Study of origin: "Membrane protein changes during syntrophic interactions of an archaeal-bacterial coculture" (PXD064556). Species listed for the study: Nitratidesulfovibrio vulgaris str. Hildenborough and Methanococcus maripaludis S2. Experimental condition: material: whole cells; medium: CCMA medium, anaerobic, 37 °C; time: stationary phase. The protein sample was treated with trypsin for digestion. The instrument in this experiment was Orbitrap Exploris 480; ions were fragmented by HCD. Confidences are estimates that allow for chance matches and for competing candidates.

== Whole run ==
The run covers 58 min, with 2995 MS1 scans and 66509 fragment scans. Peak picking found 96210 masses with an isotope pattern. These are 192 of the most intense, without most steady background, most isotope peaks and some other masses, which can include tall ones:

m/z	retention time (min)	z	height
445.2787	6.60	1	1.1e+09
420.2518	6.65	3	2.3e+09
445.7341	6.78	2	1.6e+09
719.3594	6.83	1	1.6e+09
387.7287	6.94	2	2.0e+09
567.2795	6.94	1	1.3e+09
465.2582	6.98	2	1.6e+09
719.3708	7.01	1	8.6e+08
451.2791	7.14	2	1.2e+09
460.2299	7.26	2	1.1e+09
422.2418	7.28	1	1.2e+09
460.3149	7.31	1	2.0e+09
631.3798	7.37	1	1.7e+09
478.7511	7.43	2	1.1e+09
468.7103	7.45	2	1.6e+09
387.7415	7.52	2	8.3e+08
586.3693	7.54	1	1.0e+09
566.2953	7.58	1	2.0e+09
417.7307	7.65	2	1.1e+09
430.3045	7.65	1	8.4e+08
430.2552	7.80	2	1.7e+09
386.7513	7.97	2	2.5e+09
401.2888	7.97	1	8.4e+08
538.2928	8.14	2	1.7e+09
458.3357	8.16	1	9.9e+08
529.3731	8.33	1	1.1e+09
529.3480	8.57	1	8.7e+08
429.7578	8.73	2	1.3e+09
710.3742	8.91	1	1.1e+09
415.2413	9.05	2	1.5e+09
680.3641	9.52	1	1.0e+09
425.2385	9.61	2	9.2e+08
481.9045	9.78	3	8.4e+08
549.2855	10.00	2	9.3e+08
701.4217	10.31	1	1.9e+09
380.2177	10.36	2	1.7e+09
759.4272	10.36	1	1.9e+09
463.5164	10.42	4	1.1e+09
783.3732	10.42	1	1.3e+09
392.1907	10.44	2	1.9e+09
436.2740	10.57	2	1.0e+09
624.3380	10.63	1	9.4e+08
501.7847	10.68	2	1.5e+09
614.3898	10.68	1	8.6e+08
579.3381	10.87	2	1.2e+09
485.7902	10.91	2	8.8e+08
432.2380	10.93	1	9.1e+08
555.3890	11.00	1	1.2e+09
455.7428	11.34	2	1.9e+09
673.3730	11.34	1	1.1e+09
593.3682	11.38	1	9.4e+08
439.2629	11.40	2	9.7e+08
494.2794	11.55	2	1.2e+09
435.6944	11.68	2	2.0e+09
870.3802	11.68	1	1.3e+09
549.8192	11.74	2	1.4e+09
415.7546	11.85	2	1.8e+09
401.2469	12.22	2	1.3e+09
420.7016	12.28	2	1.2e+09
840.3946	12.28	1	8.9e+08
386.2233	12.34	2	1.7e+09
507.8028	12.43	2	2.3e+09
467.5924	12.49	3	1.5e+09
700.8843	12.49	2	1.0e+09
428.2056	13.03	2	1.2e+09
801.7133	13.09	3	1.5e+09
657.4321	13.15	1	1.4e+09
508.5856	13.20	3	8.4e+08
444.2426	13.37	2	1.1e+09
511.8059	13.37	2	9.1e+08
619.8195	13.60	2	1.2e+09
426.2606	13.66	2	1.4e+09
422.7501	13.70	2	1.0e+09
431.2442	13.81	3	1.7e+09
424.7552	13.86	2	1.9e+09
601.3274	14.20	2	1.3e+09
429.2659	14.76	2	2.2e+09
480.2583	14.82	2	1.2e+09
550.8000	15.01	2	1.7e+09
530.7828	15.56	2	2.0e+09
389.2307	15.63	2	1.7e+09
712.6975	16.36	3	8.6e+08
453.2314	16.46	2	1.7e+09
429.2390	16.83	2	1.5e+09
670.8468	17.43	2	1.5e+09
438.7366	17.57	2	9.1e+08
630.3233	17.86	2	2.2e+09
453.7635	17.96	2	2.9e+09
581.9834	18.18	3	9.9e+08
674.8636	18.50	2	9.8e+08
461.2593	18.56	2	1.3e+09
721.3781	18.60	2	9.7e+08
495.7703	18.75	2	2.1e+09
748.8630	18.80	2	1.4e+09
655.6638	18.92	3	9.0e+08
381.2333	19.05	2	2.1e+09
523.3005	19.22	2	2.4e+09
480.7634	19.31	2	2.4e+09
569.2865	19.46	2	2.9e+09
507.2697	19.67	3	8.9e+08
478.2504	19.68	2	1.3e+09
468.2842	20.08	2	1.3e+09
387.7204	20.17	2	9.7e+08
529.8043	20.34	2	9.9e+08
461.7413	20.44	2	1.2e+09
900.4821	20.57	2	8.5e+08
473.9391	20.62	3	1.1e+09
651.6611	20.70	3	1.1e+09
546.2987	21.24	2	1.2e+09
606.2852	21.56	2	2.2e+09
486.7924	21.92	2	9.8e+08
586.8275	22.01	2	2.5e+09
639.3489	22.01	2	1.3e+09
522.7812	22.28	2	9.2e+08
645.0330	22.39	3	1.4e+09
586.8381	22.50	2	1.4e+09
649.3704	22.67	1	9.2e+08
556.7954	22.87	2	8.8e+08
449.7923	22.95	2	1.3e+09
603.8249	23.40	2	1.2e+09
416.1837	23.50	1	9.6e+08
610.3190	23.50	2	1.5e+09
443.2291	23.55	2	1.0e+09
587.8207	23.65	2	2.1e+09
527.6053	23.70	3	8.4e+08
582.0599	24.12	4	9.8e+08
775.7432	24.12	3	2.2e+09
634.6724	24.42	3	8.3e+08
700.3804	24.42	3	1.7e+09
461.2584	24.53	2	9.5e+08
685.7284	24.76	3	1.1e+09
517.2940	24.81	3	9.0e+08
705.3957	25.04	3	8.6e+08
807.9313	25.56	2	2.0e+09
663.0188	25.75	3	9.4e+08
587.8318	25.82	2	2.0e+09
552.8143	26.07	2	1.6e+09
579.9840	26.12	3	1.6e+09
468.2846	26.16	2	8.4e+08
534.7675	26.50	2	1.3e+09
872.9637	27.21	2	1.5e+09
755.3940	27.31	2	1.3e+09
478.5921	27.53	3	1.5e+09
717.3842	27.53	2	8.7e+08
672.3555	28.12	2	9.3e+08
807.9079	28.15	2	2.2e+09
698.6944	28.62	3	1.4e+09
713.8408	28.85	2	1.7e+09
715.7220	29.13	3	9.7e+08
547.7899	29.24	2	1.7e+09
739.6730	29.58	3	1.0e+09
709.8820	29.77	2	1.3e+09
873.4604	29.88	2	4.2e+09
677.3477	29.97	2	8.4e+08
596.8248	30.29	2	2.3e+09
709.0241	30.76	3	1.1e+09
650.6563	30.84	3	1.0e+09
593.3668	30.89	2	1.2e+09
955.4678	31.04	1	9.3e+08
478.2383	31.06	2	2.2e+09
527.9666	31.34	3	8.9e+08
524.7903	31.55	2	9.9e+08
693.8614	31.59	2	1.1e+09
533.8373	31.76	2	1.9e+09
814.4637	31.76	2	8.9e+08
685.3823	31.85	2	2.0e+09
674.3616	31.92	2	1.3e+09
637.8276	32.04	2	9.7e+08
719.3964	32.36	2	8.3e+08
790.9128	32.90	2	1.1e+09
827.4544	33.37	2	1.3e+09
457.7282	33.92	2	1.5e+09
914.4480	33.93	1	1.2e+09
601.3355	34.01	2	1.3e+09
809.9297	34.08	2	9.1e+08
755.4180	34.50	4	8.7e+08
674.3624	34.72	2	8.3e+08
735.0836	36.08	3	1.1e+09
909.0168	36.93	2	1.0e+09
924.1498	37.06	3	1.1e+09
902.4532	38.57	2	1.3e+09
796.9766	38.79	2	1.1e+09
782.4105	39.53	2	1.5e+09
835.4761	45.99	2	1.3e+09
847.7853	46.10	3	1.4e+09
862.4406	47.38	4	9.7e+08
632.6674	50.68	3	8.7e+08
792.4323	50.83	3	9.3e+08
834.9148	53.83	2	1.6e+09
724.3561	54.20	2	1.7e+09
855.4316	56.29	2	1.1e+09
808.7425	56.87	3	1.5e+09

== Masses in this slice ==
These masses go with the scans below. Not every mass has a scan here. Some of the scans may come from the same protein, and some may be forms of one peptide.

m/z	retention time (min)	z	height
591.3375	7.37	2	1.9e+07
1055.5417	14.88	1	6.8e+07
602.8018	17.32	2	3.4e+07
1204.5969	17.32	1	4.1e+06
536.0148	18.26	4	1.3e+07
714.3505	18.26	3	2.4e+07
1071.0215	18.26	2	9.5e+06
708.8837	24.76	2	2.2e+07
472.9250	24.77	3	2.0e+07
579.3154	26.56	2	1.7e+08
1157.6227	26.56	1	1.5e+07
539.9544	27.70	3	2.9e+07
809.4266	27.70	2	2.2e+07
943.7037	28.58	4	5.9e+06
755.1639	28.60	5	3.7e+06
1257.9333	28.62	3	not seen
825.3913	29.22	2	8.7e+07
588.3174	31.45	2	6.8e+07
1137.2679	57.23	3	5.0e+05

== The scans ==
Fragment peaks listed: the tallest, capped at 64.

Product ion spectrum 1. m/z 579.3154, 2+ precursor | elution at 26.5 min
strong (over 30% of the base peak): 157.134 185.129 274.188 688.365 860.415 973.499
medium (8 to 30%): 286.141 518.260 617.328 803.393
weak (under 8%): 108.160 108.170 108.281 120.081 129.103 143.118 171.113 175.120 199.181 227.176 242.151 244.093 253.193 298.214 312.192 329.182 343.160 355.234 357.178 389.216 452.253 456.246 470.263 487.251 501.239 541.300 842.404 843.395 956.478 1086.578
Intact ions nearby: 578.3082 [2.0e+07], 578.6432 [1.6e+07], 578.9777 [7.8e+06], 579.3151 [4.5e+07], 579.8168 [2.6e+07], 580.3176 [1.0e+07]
Fragment annotation: 175.120 y1; 274.188 y2; 389.216 y3; 518.260 y4; 617.328 y5; 688.365 y6; 803.393 y7; 860.415 y8; 973.499 y9; 487.251 y9(2+); 1086.578 y10; 185.129 b2; 298.214 b3; 355.234 b4; 470.263 b5; 541.300 b6; 842.404 y8-H2O; 843.395 y8-NH3; 956.478 y9-NH3; 452.253 b5-H2O; 157.134 a2; 143.118 LG-CO internal; 171.113 LG internal; 199.181 LL-CO internal; 227.176 LL internal; 244.093 GDA internal; 286.141 LGD internal; 343.160 GDAV internal; 357.178 LGDA internal
Sequences that fit: {"ALLGDAVEDVR": 0.99}
From: Chaperone protein HtpG (htpG, Q728G0, Nitratidesulfovibrio vulgaris)

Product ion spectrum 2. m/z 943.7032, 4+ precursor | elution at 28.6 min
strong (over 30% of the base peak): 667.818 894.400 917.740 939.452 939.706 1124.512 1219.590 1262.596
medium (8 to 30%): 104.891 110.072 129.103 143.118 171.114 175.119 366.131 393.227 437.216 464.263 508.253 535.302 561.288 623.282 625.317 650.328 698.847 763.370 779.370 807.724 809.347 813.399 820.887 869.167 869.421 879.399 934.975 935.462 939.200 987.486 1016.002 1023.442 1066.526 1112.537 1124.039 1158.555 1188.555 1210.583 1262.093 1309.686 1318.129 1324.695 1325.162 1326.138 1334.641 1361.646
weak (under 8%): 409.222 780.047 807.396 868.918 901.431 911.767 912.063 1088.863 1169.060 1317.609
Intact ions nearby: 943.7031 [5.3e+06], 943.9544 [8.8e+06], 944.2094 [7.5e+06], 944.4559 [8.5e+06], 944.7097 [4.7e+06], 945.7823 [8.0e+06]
Fragment annotation: 175.119 y1; 393.227 y3; 464.263 y4; 535.302 y5; 650.328 y6; 779.370 y7; 894.400 y8; 1023.442 y9; 1334.641 y12; 667.818 y12(2+); 987.486 y18(2+); 1016.002 y19(2+); 1066.526 y20(2+); 1124.039 y21(2+); 1188.555 y22(2+); 1262.093 y23(2+); 1326.138 y24(2+); 1361.646 y25(2+); 1088.863 y30(3+); 1112.537 y31(3+); 868.918 y32(4+); 171.114 b2; 437.216 b4; 508.253 b5; 623.282 b6; 809.347 b8; 561.288 b11(2+); 625.317 b12(2+); 698.847 b13(2+); 763.370 b14(2+); 820.887 b15(2+); 1169.060 b22(2+); 1219.590 b23(2+); 813.399 b23(3+); 1317.609 y12-NH3; 1210.583 b23-H2O(2+); 143.118 a2; 409.222 a4; 939.200 prec-H2O(4+); 939.452 prec-NH3(4+); 110.072 imm. H; 869.167 y32(4+) iso1; 869.421 y32(4+) iso2; 939.706 prec-NH3(4+) iso1; 1262.596 y23(2+) iso1
Sequences that fit: {"AVEHADGEKLAQFEDTGPARDVTPLTEDEDAAFAR": 0.99}
From: Chaperone protein HtpG (htpG, Q728G0, Nitratidesulfovibrio vulgaris)

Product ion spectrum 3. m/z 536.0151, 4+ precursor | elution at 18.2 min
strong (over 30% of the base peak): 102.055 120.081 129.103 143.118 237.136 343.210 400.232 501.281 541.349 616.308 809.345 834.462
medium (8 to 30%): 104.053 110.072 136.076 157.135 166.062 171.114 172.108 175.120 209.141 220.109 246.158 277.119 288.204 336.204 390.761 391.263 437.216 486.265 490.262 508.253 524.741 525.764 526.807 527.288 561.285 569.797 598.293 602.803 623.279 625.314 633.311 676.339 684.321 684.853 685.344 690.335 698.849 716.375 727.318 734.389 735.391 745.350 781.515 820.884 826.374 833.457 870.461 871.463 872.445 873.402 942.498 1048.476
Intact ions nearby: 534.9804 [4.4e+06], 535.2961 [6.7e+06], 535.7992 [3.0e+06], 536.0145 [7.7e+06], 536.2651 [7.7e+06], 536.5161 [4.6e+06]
Relative to scan 2, this peptide measures about 1630.75 Da lighter. Recurring here: scan 2's b5, b6, b8, b11(2+), b12(2+), b13(2+), b15(2+) and y1. Shifted by that mass, divided by the ion's charge: scan 2's y18(2+) to 172.108 (y3(2+) here).
Fragment annotation: 175.120 y1; 246.158 y2; 343.210 y3; 172.108 y3(2+); 400.232 y4; 501.281 y5; 616.308 y6; 745.350 y7; 602.803 y11(2+); 171.114 b2; 437.216 b4; 508.253 b5; 623.279 b6; 809.345 b8; 525.764 b10(2+); 561.285 b11(2+); 625.314 b12(2+); 698.849 b13(2+); 820.884 b15(2+); 598.293 y6-H2O; 690.335 b13-NH3(2+); 143.118 a2; 277.119 FE internal; 102.055 imm. E; 110.072 imm. H; 120.081 imm. F
Sequences that fit: {"AVEHADGEKLAQFEDTGPAR": 0.99}
From: Chaperone protein HtpG (htpG, Q728G0, Nitratidesulfovibrio vulgaris)

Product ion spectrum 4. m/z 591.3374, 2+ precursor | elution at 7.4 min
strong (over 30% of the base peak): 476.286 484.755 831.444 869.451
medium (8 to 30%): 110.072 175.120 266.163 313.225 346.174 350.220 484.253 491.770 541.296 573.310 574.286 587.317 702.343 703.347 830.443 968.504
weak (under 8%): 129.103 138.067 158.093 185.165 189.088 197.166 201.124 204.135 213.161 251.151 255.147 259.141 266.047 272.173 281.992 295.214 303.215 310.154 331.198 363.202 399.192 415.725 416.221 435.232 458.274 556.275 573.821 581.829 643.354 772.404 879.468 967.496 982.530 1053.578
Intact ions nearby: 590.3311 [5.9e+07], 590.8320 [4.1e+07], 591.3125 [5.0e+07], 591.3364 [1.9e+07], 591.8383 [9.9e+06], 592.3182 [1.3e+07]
Fragment annotation: 175.120 y1; 272.173 y2; 458.274 y4; 587.317 y5; 702.343 y6; 830.443 y7; 415.725 y7(2+); 967.496 y8; 484.253 y8(2+); 213.161 b2; 350.220 b3; 158.093 y1-NH3; 255.147 y2-NH3; 185.165 a2; 110.072 imm. H; 484.755 y8(2+) iso1; 703.347 y6 iso1; 831.444 y7 iso1; 968.504 y8 iso1
Sequences that fit: {"VLHKDESVPR picked at isotope +2": 0.99}
From: Chaperone protein HtpG (htpG, Q728G0, Nitratidesulfovibrio vulgaris)

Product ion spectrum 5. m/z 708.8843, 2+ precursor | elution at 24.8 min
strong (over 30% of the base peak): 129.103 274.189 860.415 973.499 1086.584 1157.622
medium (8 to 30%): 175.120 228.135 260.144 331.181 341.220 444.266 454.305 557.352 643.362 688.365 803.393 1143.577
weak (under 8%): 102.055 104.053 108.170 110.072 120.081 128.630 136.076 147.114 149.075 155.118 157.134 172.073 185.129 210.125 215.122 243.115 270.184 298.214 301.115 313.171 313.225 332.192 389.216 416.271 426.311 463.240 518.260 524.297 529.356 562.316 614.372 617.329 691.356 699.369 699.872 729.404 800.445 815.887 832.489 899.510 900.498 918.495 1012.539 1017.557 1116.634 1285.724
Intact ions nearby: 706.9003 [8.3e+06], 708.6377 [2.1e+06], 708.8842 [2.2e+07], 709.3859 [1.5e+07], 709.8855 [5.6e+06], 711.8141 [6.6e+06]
Relative to scan 1, the neutral mass is about 259.14 Da heavier. Recurring here: that scan's y3, y4, y5, y6, y7, y8, y9 and y10. Shifted by that mass: that scan's b2 to 444.266 (b4 here), b3 to 557.352 (b5 here), b4 to 614.372 (b6 here), b5 to 729.404 (b7 here), b6 to 800.445 (b8 here).
Fragment annotation: 175.120 y1; 274.189 y2; 389.216 y3; 518.260 y4; 617.329 y5; 688.365 y6; 803.393 y7; 860.415 y8; 973.499 y9; 1086.584 y10; 1157.622 y11; 1285.724 y12; 643.362 y12(2+); 260.144 b2; 331.181 b3; 444.266 b4; 557.352 b5; 614.372 b6; 729.404 b7; 800.445 b8; 899.510 b9; 1143.577 b11; 243.115 b2-NH3; 313.171 b3-H2O; 416.271 a4; 529.356 a5; 699.872 prec-H2O(2+); 157.134 AL-CO internal; 185.129 AL internal; 298.214 ALL internal; 313.225 KAL internal; 426.311 KALL internal; 102.055 imm. E; 104.053 imm. M
Sequences that fit: {"MKALLGDAVEDVR": 0.99}
From: Chaperone protein HtpG (htpG, Q728G0, Nitratidesulfovibrio vulgaris)

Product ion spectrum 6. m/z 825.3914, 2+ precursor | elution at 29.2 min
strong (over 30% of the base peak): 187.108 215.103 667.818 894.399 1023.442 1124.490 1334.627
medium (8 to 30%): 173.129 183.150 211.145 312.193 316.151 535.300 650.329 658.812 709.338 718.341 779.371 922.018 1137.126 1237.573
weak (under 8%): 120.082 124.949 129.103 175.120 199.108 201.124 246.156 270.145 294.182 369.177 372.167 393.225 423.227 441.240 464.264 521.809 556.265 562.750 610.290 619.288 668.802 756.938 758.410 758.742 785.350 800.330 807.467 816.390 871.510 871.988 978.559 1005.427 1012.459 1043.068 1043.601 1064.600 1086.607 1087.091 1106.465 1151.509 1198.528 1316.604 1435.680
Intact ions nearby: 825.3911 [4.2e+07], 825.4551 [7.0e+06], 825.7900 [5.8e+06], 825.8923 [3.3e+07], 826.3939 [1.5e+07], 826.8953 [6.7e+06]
Relative to scan 2, the neutral mass is about 2122.02 Da lighter. Recurring here: scan 2's y4, y5, y6, y7, y8, y9, y12 and y12(2+).
Fragment annotation: 175.120 y1; 246.156 y2; 393.225 y3; 464.264 y4; 535.300 y5; 650.329 y6; 779.371 y7; 894.399 y8; 1023.442 y9; 1124.490 y10; 562.750 y10(2+); 1237.573 y11; 619.288 y11(2+); 1334.627 y12; 667.818 y12(2+); 1435.680 y13; 718.341 y13(2+); 215.103 b2; 316.151 b3; 1005.427 y9-H2O; 610.290 y11-H2O(2+); 658.812 y12-H2O(2+); 709.338 y13-H2O(2+); 187.108 a2; 816.390 prec-H2O(2+); 173.129 VT-CO internal; 183.150 PL-CO internal; 199.108 TP internal; 201.124 VT internal; 211.145 PL internal; 294.182 TPL-H2O internal; 312.193 TPL internal; 441.240 PLTE internal; 556.265 PLTED internal; 120.082 imm. F
Sequences that fit: {"DVTPLTEDEDAAFAR": 0.99}
From: Chaperone protein HtpG (htpG, Q728G0, Nitratidesulfovibrio vulgaris)

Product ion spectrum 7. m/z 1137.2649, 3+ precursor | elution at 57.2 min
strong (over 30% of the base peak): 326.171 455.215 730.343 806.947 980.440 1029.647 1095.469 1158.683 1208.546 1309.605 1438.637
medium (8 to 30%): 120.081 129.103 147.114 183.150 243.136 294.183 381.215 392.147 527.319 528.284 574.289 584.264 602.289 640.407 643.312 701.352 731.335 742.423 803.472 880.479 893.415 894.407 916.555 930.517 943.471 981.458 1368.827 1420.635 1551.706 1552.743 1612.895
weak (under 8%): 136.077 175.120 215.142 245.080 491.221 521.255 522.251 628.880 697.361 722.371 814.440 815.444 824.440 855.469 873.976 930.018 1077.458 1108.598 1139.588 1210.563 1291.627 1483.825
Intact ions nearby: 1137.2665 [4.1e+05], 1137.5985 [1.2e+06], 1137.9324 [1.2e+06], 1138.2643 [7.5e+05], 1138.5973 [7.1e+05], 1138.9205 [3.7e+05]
Fragment annotation: 147.114 y1; 294.183 y2; 381.215 y3; 528.284 y4; 643.312 y5; 730.343 y6; 893.415 y7; 980.440 y8; 1095.469 y9; 1208.546 y10; 1309.605 y11; 1438.637 y12; 1551.706 y13; 527.319 b5; 640.407 b6; 803.472 b7; 916.555 b8; 1029.647 b9; 1158.683 b10; 1368.827 b12; 742.423 b13(2+); 1612.895 b14; 806.947 b14(2+); 880.479 b15(2+); 930.018 b16(2+); 129.103 y1-H2O; 1077.458 y9-H2O; 1420.635 y12-H2O; 215.142 TL internal; 243.136 LE internal; 245.080 DE internal; 326.171 PID internal; 392.147 DEF internal; 455.215 EPID internal; 602.289 PIDEF internal; 701.352 PIDEFV internal; 120.081 imm. F; 136.077 imm. Y; 930.517 b16(2+) iso1
Sequences that fit: {"KGLEVLYLLEPIDEFVLETLDSYSDFSFK": 0.90}
From: Chaperone protein HtpG (htpG, Q728G0, Nitratidesulfovibrio vulgaris)

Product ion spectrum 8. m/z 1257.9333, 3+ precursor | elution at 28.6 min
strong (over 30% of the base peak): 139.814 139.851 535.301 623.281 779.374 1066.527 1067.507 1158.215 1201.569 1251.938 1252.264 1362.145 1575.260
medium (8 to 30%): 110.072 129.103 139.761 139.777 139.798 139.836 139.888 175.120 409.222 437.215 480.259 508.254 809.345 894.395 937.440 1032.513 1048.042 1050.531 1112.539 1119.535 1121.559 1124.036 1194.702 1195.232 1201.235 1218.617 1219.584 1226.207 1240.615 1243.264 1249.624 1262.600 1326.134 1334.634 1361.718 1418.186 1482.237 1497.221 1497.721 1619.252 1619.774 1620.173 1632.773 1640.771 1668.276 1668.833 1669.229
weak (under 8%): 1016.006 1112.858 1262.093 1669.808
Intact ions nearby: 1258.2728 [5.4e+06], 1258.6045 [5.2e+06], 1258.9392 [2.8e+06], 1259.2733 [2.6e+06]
The same neutral mass as scan 2, in a different charge state and at about the same time. The peaks in common include that scan's y7, y8, y12, y19(2+), y20(2+), y21(2+), y23(2+) and y24(2+).
Fragment annotation: 175.120 y1; 535.301 y5; 779.374 y7; 894.395 y8; 1334.634 y12; 1016.006 y19(2+); 1066.527 y20(2+); 1124.036 y21(2+); 1262.093 y23(2+); 1326.134 y24(2+); 1418.186 y26(2+); 1482.237 y27(2+); 1575.260 y29(2+); 1632.773 y30(2+); 1668.276 y31(2+); 1158.215 y32(3+); 1201.235 y33(3+); 437.215 b4; 508.254 b5; 623.281 b6; 809.345 b8; 937.440 b9; 1050.531 b10; 1121.559 b11; 1249.624 b12; 1640.771 b15; 1119.535 b21(2+); 1219.584 b23(2+); 1497.221 b28(2+); 1619.252 b30(2+); 1032.513 b10-H2O; 409.222 a4; 480.259 a5; 1251.938 prec-H2O(3+); 1252.264 prec-NH3(3+); 110.072 imm. H; 1201.569 y33(3+) iso1; 1262.600 y23(2+) iso1; 1497.721 b28(2+) iso1
Sequences that fit: {"AVEHADGEKLAQFEDTGPARDVTPLTEDEDAAFAR": 0.99}
From: Chaperone protein HtpG (htpG, Q728G0, Nitratidesulfovibrio vulgaris)

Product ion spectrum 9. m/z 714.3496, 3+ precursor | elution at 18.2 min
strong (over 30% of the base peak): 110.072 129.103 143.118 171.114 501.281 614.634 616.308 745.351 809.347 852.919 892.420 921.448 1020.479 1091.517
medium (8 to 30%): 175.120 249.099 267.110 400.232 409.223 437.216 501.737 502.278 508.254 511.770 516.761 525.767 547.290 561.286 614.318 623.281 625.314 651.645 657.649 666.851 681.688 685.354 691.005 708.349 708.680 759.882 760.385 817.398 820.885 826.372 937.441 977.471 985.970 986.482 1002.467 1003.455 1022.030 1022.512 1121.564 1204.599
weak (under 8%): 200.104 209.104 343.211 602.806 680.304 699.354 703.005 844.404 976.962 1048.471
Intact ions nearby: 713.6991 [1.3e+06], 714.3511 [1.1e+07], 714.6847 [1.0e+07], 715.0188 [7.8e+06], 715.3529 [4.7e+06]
The same neutral mass as scan 3, in a different charge state and at about the same time. Recurring here: that scan's b15(2+), y1, y3, y4, y5, y6, y7 and y11(2+).
Fragment annotation: 175.120 y1; 343.211 y3; 400.232 y4; 501.281 y5; 616.308 y6; 745.351 y7; 892.420 y8; 1020.479 y9; 1091.517 y10; 1204.599 y11; 602.806 y11(2+); 666.851 y12(2+); 759.882 y14(2+); 817.398 y15(2+); 852.919 y16(2+); 921.448 y17(2+); 614.634 y17(3+); 985.970 y18(2+); 657.649 y18(3+); 171.114 b2; 437.216 b4; 508.254 b5; 623.281 b6; 680.304 b7; 809.347 b8; 937.441 b9; 525.767 b10(2+); 1121.564 b11; 561.286 b11(2+); 625.314 b12(2+); 820.885 b15(2+); 1002.467 y9-H2O; 1003.455 y9-NH3; 501.737 y9-H2O(2+); 844.404 y16-NH3(2+); 976.962 y18-H2O(2+); 516.761 b10-H2O(2+); 143.118 a2; 409.223 a4; 708.349 prec-H2O(3+); 708.680 prec-NH3(3+); 200.104 AQ internal; 209.104 HA internal; 249.099 EH-H2O internal; 267.110 EH internal; 110.072 imm. H; 760.385 y14(2+) iso1; 977.471 y18-H2O(2+) iso1
Sequences that fit: {"AVEHADGEKLAQFEDTGPAR": 0.99}
From: Chaperone protein HtpG (htpG, Q728G0, Nitratidesulfovibrio vulgaris)

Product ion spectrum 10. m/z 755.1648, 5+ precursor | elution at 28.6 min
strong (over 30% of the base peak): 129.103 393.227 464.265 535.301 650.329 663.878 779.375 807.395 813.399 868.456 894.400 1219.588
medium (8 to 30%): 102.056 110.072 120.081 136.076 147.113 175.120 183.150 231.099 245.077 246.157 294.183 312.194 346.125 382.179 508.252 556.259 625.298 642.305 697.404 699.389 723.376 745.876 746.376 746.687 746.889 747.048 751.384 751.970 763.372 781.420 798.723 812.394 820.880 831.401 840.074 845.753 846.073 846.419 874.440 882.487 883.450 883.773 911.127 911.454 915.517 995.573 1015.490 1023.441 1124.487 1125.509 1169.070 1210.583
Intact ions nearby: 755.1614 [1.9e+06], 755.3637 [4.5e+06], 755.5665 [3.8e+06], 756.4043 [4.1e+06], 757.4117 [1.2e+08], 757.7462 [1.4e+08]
Same neutral mass as scan 2, at another charge and at about the same time. Shared peaks include scan 2's y1, y3, y4, y5, y6, y7, y8 and y9.
Fragment annotation: 175.120 y1; 246.157 y2; 393.227 y3; 464.265 y4; 535.301 y5; 650.329 y6; 779.375 y7; 894.400 y8; 1023.441 y9; 1124.487 y10; 508.252 b5; 763.372 b14(2+); 820.880 b15(2+); 746.687 b21(3+); 1169.070 b22(2+); 1219.588 b23(2+); 813.399 b23(3+); 845.753 b24(3+); 883.450 b25(3+); 1210.583 b23-H2O(2+); 231.099 TE internal; 245.077 ED internal; 294.183 TPL-H2O internal; 312.194 TPL internal; 346.125 EDT internal; 102.056 imm. E; 110.072 imm. H; 120.081 imm. F
Sequences that fit: {"AVEHADGEKLAQFEDTGPARDVTPLTEDEDAAFAR": 0.99}
From: Chaperone protein HtpG (htpG, Q728G0, Nitratidesulfovibrio vulgaris)

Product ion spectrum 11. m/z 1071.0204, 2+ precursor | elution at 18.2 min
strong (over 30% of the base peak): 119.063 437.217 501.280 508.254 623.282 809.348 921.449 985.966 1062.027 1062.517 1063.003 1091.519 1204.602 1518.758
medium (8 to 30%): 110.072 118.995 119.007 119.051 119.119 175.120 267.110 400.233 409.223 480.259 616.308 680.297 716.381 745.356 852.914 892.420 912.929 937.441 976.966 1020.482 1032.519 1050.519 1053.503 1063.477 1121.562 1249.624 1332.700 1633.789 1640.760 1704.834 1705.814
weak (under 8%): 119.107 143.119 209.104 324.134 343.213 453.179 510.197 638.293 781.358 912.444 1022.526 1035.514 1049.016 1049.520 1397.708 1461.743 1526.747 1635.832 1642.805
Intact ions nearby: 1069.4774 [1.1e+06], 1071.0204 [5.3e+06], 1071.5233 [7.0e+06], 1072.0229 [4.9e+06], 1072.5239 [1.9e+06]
The same neutral mass as scan 9, at another charge and at about the same time. The peaks in common include that scan's y7, y8, y9, y10, y11, y16(2+), y17(2+) and y18(2+).
Fragment annotation: 175.120 y1; 343.213 y3; 400.233 y4; 501.280 y5; 616.308 y6; 745.356 y7; 892.420 y8; 1020.482 y9; 1091.519 y10; 1204.602 y11; 1332.700 y12; 1461.743 y13; 1518.758 y14; 1633.789 y15; 1704.834 y16; 852.914 y16(2+); 921.449 y17(2+); 985.966 y18(2+); 1035.514 y19(2+); 437.217 b4; 508.254 b5; 623.282 b6; 680.297 b7; 809.348 b8; 937.441 b9; 1050.519 b10; 1121.562 b11; 1249.624 b12; 1640.760 b15; 912.444 y17-H2O(2+); 912.929 y17-NH3(2+); 976.966 y18-H2O(2+); 1032.519 b10-H2O; 143.119 a2; 409.223 a4; 480.259 a5; 1022.526 a10; 1062.027 prec-H2O(2+); 1062.517 prec-NH3(2+); 209.104 HA internal; 267.110 EH internal; 324.134 HAD internal; 453.179 EHAD internal; 110.072 imm. H
Sequences that fit: {"AVEHADGEKLAQFEDTGPAR": 0.99}
From: Chaperone protein HtpG (htpG, Q728G0, Nitratidesulfovibrio vulgaris)

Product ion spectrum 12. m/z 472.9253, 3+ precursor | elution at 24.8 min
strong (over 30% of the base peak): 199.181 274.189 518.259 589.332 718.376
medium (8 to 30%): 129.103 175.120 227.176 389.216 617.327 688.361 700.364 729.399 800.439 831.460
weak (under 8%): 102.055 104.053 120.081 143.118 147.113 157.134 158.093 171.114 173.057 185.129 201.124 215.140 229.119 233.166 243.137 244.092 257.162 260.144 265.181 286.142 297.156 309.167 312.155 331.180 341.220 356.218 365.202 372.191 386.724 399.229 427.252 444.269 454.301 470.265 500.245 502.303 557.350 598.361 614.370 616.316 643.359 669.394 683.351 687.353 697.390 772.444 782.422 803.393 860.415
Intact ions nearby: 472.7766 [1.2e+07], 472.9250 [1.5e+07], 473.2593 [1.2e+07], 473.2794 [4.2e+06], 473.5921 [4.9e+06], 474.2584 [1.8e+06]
Same neutral mass as scan 5, in a different charge state and at about the same time. Shared peaks include that scan's y2, y3, y4, y5, y6, y7, y8 and y12(2+).
Fragment annotation: 175.120 y1; 274.189 y2; 389.216 y3; 518.259 y4; 617.327 y5; 309.167 y5(2+); 688.361 y6; 803.393 y7; 860.415 y8; 643.359 y12(2+); 260.144 b2; 331.180 b3; 444.269 b4; 557.350 b5; 614.370 b6; 729.399 b7; 365.202 b7(2+); 800.439 b8; 158.093 y1-NH3; 257.162 y2-NH3; 372.191 y3-NH3; 500.245 y4-H2O; 782.422 b8-H2O; 772.444 a8; 143.118 LG-CO internal; 157.134 AL-CO internal; 171.114 LG internal; 173.057 GD internal; 185.129 AL internal; 201.124 VE-CO internal; 229.119 VE internal; 244.092 GDA internal; 286.142 LGD internal; 399.229 LLGD internal; 102.055 imm. E; 104.053 imm. M
Sequences that fit: {"MKALLGDAVEDVR": 0.99}
From: Chaperone protein HtpG (htpG, Q728G0, Nitratidesulfovibrio vulgaris)
Likely co-fragmented peptide: LLESLDVR, 2+, precursor 472.78. Ions: 227.176 b2; 356.218 b3; 502.303 y4; 589.332 y5; 718.376 y6; 831.460 y7

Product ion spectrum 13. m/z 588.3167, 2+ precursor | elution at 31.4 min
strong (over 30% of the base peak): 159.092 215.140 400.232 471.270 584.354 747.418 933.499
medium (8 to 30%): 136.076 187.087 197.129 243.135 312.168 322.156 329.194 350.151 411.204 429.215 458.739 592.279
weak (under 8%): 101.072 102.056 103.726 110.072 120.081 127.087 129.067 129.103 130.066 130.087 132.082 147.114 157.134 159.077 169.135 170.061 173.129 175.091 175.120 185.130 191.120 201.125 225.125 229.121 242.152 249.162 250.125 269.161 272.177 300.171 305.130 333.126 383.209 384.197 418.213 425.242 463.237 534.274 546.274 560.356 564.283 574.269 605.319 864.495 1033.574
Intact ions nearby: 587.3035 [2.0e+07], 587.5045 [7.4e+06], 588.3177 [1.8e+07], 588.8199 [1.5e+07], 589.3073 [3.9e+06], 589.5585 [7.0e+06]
Fragment annotation: 175.120 y1; 329.194 y3; 400.232 y4; 471.270 y5; 584.354 y6; 747.418 y7; 933.499 y8; 243.135 b2; 429.215 b3; 592.279 b4; 312.168 y3-NH3; 383.209 y4-NH3; 458.739 y8-NH3(2+); 225.125 b2-H2O; 411.204 b3-H2O; 574.269 b4-H2O; 102.056 a1; 215.140 a2; 564.283 a4; 157.134 IA-CO internal; 185.130 IA internal; 272.177 IW-CO internal; 300.171 IW internal; 322.156 WY-CO internal; 350.151 WY internal; 463.237 IWY internal; 534.274 WYIA internal; 136.076 imm. Y; 159.092 imm. W
Sequences that fit: {"EIWYIAAPGR": 0.99}
From: Chaperone protein HtpG (htpG, Q728G0, Nitratidesulfovibrio vulgaris)

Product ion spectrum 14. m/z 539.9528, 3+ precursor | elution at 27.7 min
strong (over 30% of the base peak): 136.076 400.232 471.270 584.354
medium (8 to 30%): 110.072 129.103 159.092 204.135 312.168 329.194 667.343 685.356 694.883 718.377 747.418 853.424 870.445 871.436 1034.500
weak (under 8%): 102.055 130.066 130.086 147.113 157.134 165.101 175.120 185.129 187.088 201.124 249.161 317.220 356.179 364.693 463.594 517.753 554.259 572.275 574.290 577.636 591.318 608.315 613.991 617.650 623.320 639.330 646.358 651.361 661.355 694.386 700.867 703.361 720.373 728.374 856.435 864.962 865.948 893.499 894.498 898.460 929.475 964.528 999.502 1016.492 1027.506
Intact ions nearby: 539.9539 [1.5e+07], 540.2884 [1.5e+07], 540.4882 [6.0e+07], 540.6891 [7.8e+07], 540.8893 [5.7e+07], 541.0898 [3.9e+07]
Compared with scan 13, this peptide measures about 442.22 Da heavier. The peaks in common include scan 13's y1, y3, y4, y5, y6 and y7. Shifted by that mass: that scan's b2 to 685.356 (b6 here), b3 to 871.436 (b7 here), b4 to 1034.500 (b8 here).
Fragment annotation: 175.120 y1; 329.194 y3; 165.101 y3(2+); 400.232 y4; 471.270 y5; 584.354 y6; 747.418 y7; 572.275 b5; 685.356 b6; 871.436 b7; 1034.500 b8; 517.753 b8(2+); 574.290 b9(2+); 312.168 y3-NH3; 554.259 b5-H2O; 667.343 b6-H2O; 853.424 b7-H2O; 1016.492 b8-H2O; 102.055 a1; 157.134 IA-CO internal; 185.129 IA internal; 136.076 imm. Y; 159.092 imm. W
Sequences that fit: {"EGQKEIWYIAAPGR": 0.99}
From: Chaperone protein HtpG (htpG, Q728G0, Nitratidesulfovibrio vulgaris)
Likely co-fragmented peptide: KYDLAHIESGAIFREHIGGGTELGK, 5+, precursor 540.49. Ions: 147.113 y1; 204.135 y2; 317.220 y3; 591.318 b5; 661.355 y7; 718.377 y8; 728.374 b6

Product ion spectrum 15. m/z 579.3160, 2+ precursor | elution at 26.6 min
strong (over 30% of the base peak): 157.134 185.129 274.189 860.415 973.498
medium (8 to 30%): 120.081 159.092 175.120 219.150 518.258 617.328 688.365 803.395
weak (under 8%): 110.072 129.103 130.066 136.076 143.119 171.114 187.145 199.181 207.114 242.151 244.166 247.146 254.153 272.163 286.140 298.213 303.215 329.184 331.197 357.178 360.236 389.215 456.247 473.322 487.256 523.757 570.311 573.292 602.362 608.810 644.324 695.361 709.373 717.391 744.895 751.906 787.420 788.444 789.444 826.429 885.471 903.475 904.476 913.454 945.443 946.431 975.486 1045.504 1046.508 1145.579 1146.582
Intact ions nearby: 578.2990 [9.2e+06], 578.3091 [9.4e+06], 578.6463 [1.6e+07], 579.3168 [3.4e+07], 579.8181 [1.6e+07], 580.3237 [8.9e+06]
Same precursor as scan 1 and at about the same time. The peaks in common include that scan's y3, y4, y5, y6, y7, y8, y9 and y9(2+).
Fragment annotation: 175.120 y1; 274.189 y2; 389.215 y3; 518.258 y4; 617.328 y5; 688.365 y6; 803.395 y7; 860.415 y8; 973.498 y9; 487.256 y9(2+); 185.129 b2; 298.213 b3; 157.134 a2; 570.311 prec-H2O(2+); 143.119 LG-CO internal; 171.114 LG internal; 286.140 LGD internal; 357.178 LGDA internal
Sequences that fit: {"ALLGDAVEDVR": 0.99}
From: Chaperone protein HtpG (htpG, Q728G0, Nitratidesulfovibrio vulgaris)
Likely co-fragmented peptide: MRSPTAWDWELGRK, 3+, precursor 578.30. Ions: 303.215 y2; 360.236 y3; 473.322 y4; 602.362 y5; 644.324 b6; 788.444 y6; 903.475 y7

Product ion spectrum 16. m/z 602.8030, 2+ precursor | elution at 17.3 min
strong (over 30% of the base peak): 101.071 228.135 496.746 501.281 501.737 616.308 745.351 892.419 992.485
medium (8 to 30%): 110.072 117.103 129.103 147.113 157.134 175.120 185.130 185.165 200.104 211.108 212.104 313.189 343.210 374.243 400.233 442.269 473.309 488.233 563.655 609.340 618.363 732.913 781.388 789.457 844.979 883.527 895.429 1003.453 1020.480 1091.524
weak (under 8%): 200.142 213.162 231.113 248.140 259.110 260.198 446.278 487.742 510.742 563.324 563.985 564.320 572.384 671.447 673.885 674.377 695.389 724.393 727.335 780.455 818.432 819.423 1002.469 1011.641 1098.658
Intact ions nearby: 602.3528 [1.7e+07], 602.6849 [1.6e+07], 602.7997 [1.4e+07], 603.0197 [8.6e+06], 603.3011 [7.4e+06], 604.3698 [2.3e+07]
Relative to scan 11, the neutral mass is about 936.43 Da lighter. Shared peaks include scan 11's y3, y4, y5, y6, y7, y8, y9 and y10. Shifted by that mass: that scan's b11 to 185.130 (b2 here), b12 to 313.189 (b3 here).
Fragment annotation: 175.120 y1; 343.210 y3; 400.233 y4; 501.281 y5; 616.308 y6; 745.351 y7; 892.419 y8; 1020.480 y9; 510.742 y9(2+); 1091.524 y10; 185.130 b2; 313.189 b3; 727.335 y7-H2O; 1002.469 y9-H2O; 1003.453 y9-NH3; 501.737 y9-H2O(2+); 157.134 a2; 200.104 AQ internal; 101.071 imm. Q
Sequences that fit: {"LAQFEDTGPAR": 0.99}
From: Chaperone protein HtpG (htpG, Q728G0, Nitratidesulfovibrio vulgaris)
Likely co-fragmented peptide: VQLTQHSKPDVVVNIK, 3+, precursor 602.35. Ions: 147.113 y1; 228.135 b2; 260.198 y2; 374.243 y3; 442.269 b4; 473.309 y4; 572.384 y5; 671.447 y6; 883.527 y8; 1098.658 y10

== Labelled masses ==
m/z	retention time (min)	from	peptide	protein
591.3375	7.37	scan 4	VLHKDESVPR picked at isotope +2	htpG
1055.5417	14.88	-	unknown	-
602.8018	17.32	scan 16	LAQFEDTGPAR	htpG
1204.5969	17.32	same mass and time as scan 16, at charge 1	LAQFEDTGPAR	htpG
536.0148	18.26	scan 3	AVEHADGEKLAQFEDTGPAR	htpG
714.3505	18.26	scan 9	AVEHADGEKLAQFEDTGPAR	htpG
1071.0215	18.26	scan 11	AVEHADGEKLAQFEDTGPAR	htpG
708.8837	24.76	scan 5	MKALLGDAVEDVR	htpG
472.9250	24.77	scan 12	MKALLGDAVEDVR	htpG
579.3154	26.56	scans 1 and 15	ALLGDAVEDVR	htpG
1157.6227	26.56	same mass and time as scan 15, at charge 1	ALLGDAVEDVR	htpG
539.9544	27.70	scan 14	EGQKEIWYIAAPGR	htpG
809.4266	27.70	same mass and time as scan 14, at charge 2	EGQKEIWYIAAPGR	htpG
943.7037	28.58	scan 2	AVEHADGEKLAQFEDTGPARDVTPLTEDEDAAFAR	htpG
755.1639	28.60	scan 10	AVEHADGEKLAQFEDTGPARDVTPLTEDEDAAFAR	htpG
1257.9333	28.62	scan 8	AVEHADGEKLAQFEDTGPARDVTPLTEDEDAAFAR	htpG
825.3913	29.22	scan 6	DVTPLTEDEDAAFAR	htpG
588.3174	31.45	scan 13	EIWYIAAPGR	htpG
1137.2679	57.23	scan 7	KGLEVLYLLEPIDEFVLETLDSYSDFSFK	htpG

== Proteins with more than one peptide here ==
- Scans 1, 2, 3, 4, 5, 6, 7, 8, 9, 10, 11, 12, 13, 14, 15 and 16: 10 peptides of Chaperone protein HtpG (htpG, Q728G0, Nitratidesulfovibrio vulgaris). These scans cover residues 418-431, 446-509, 514-526 and 555-564 of its 637 residues.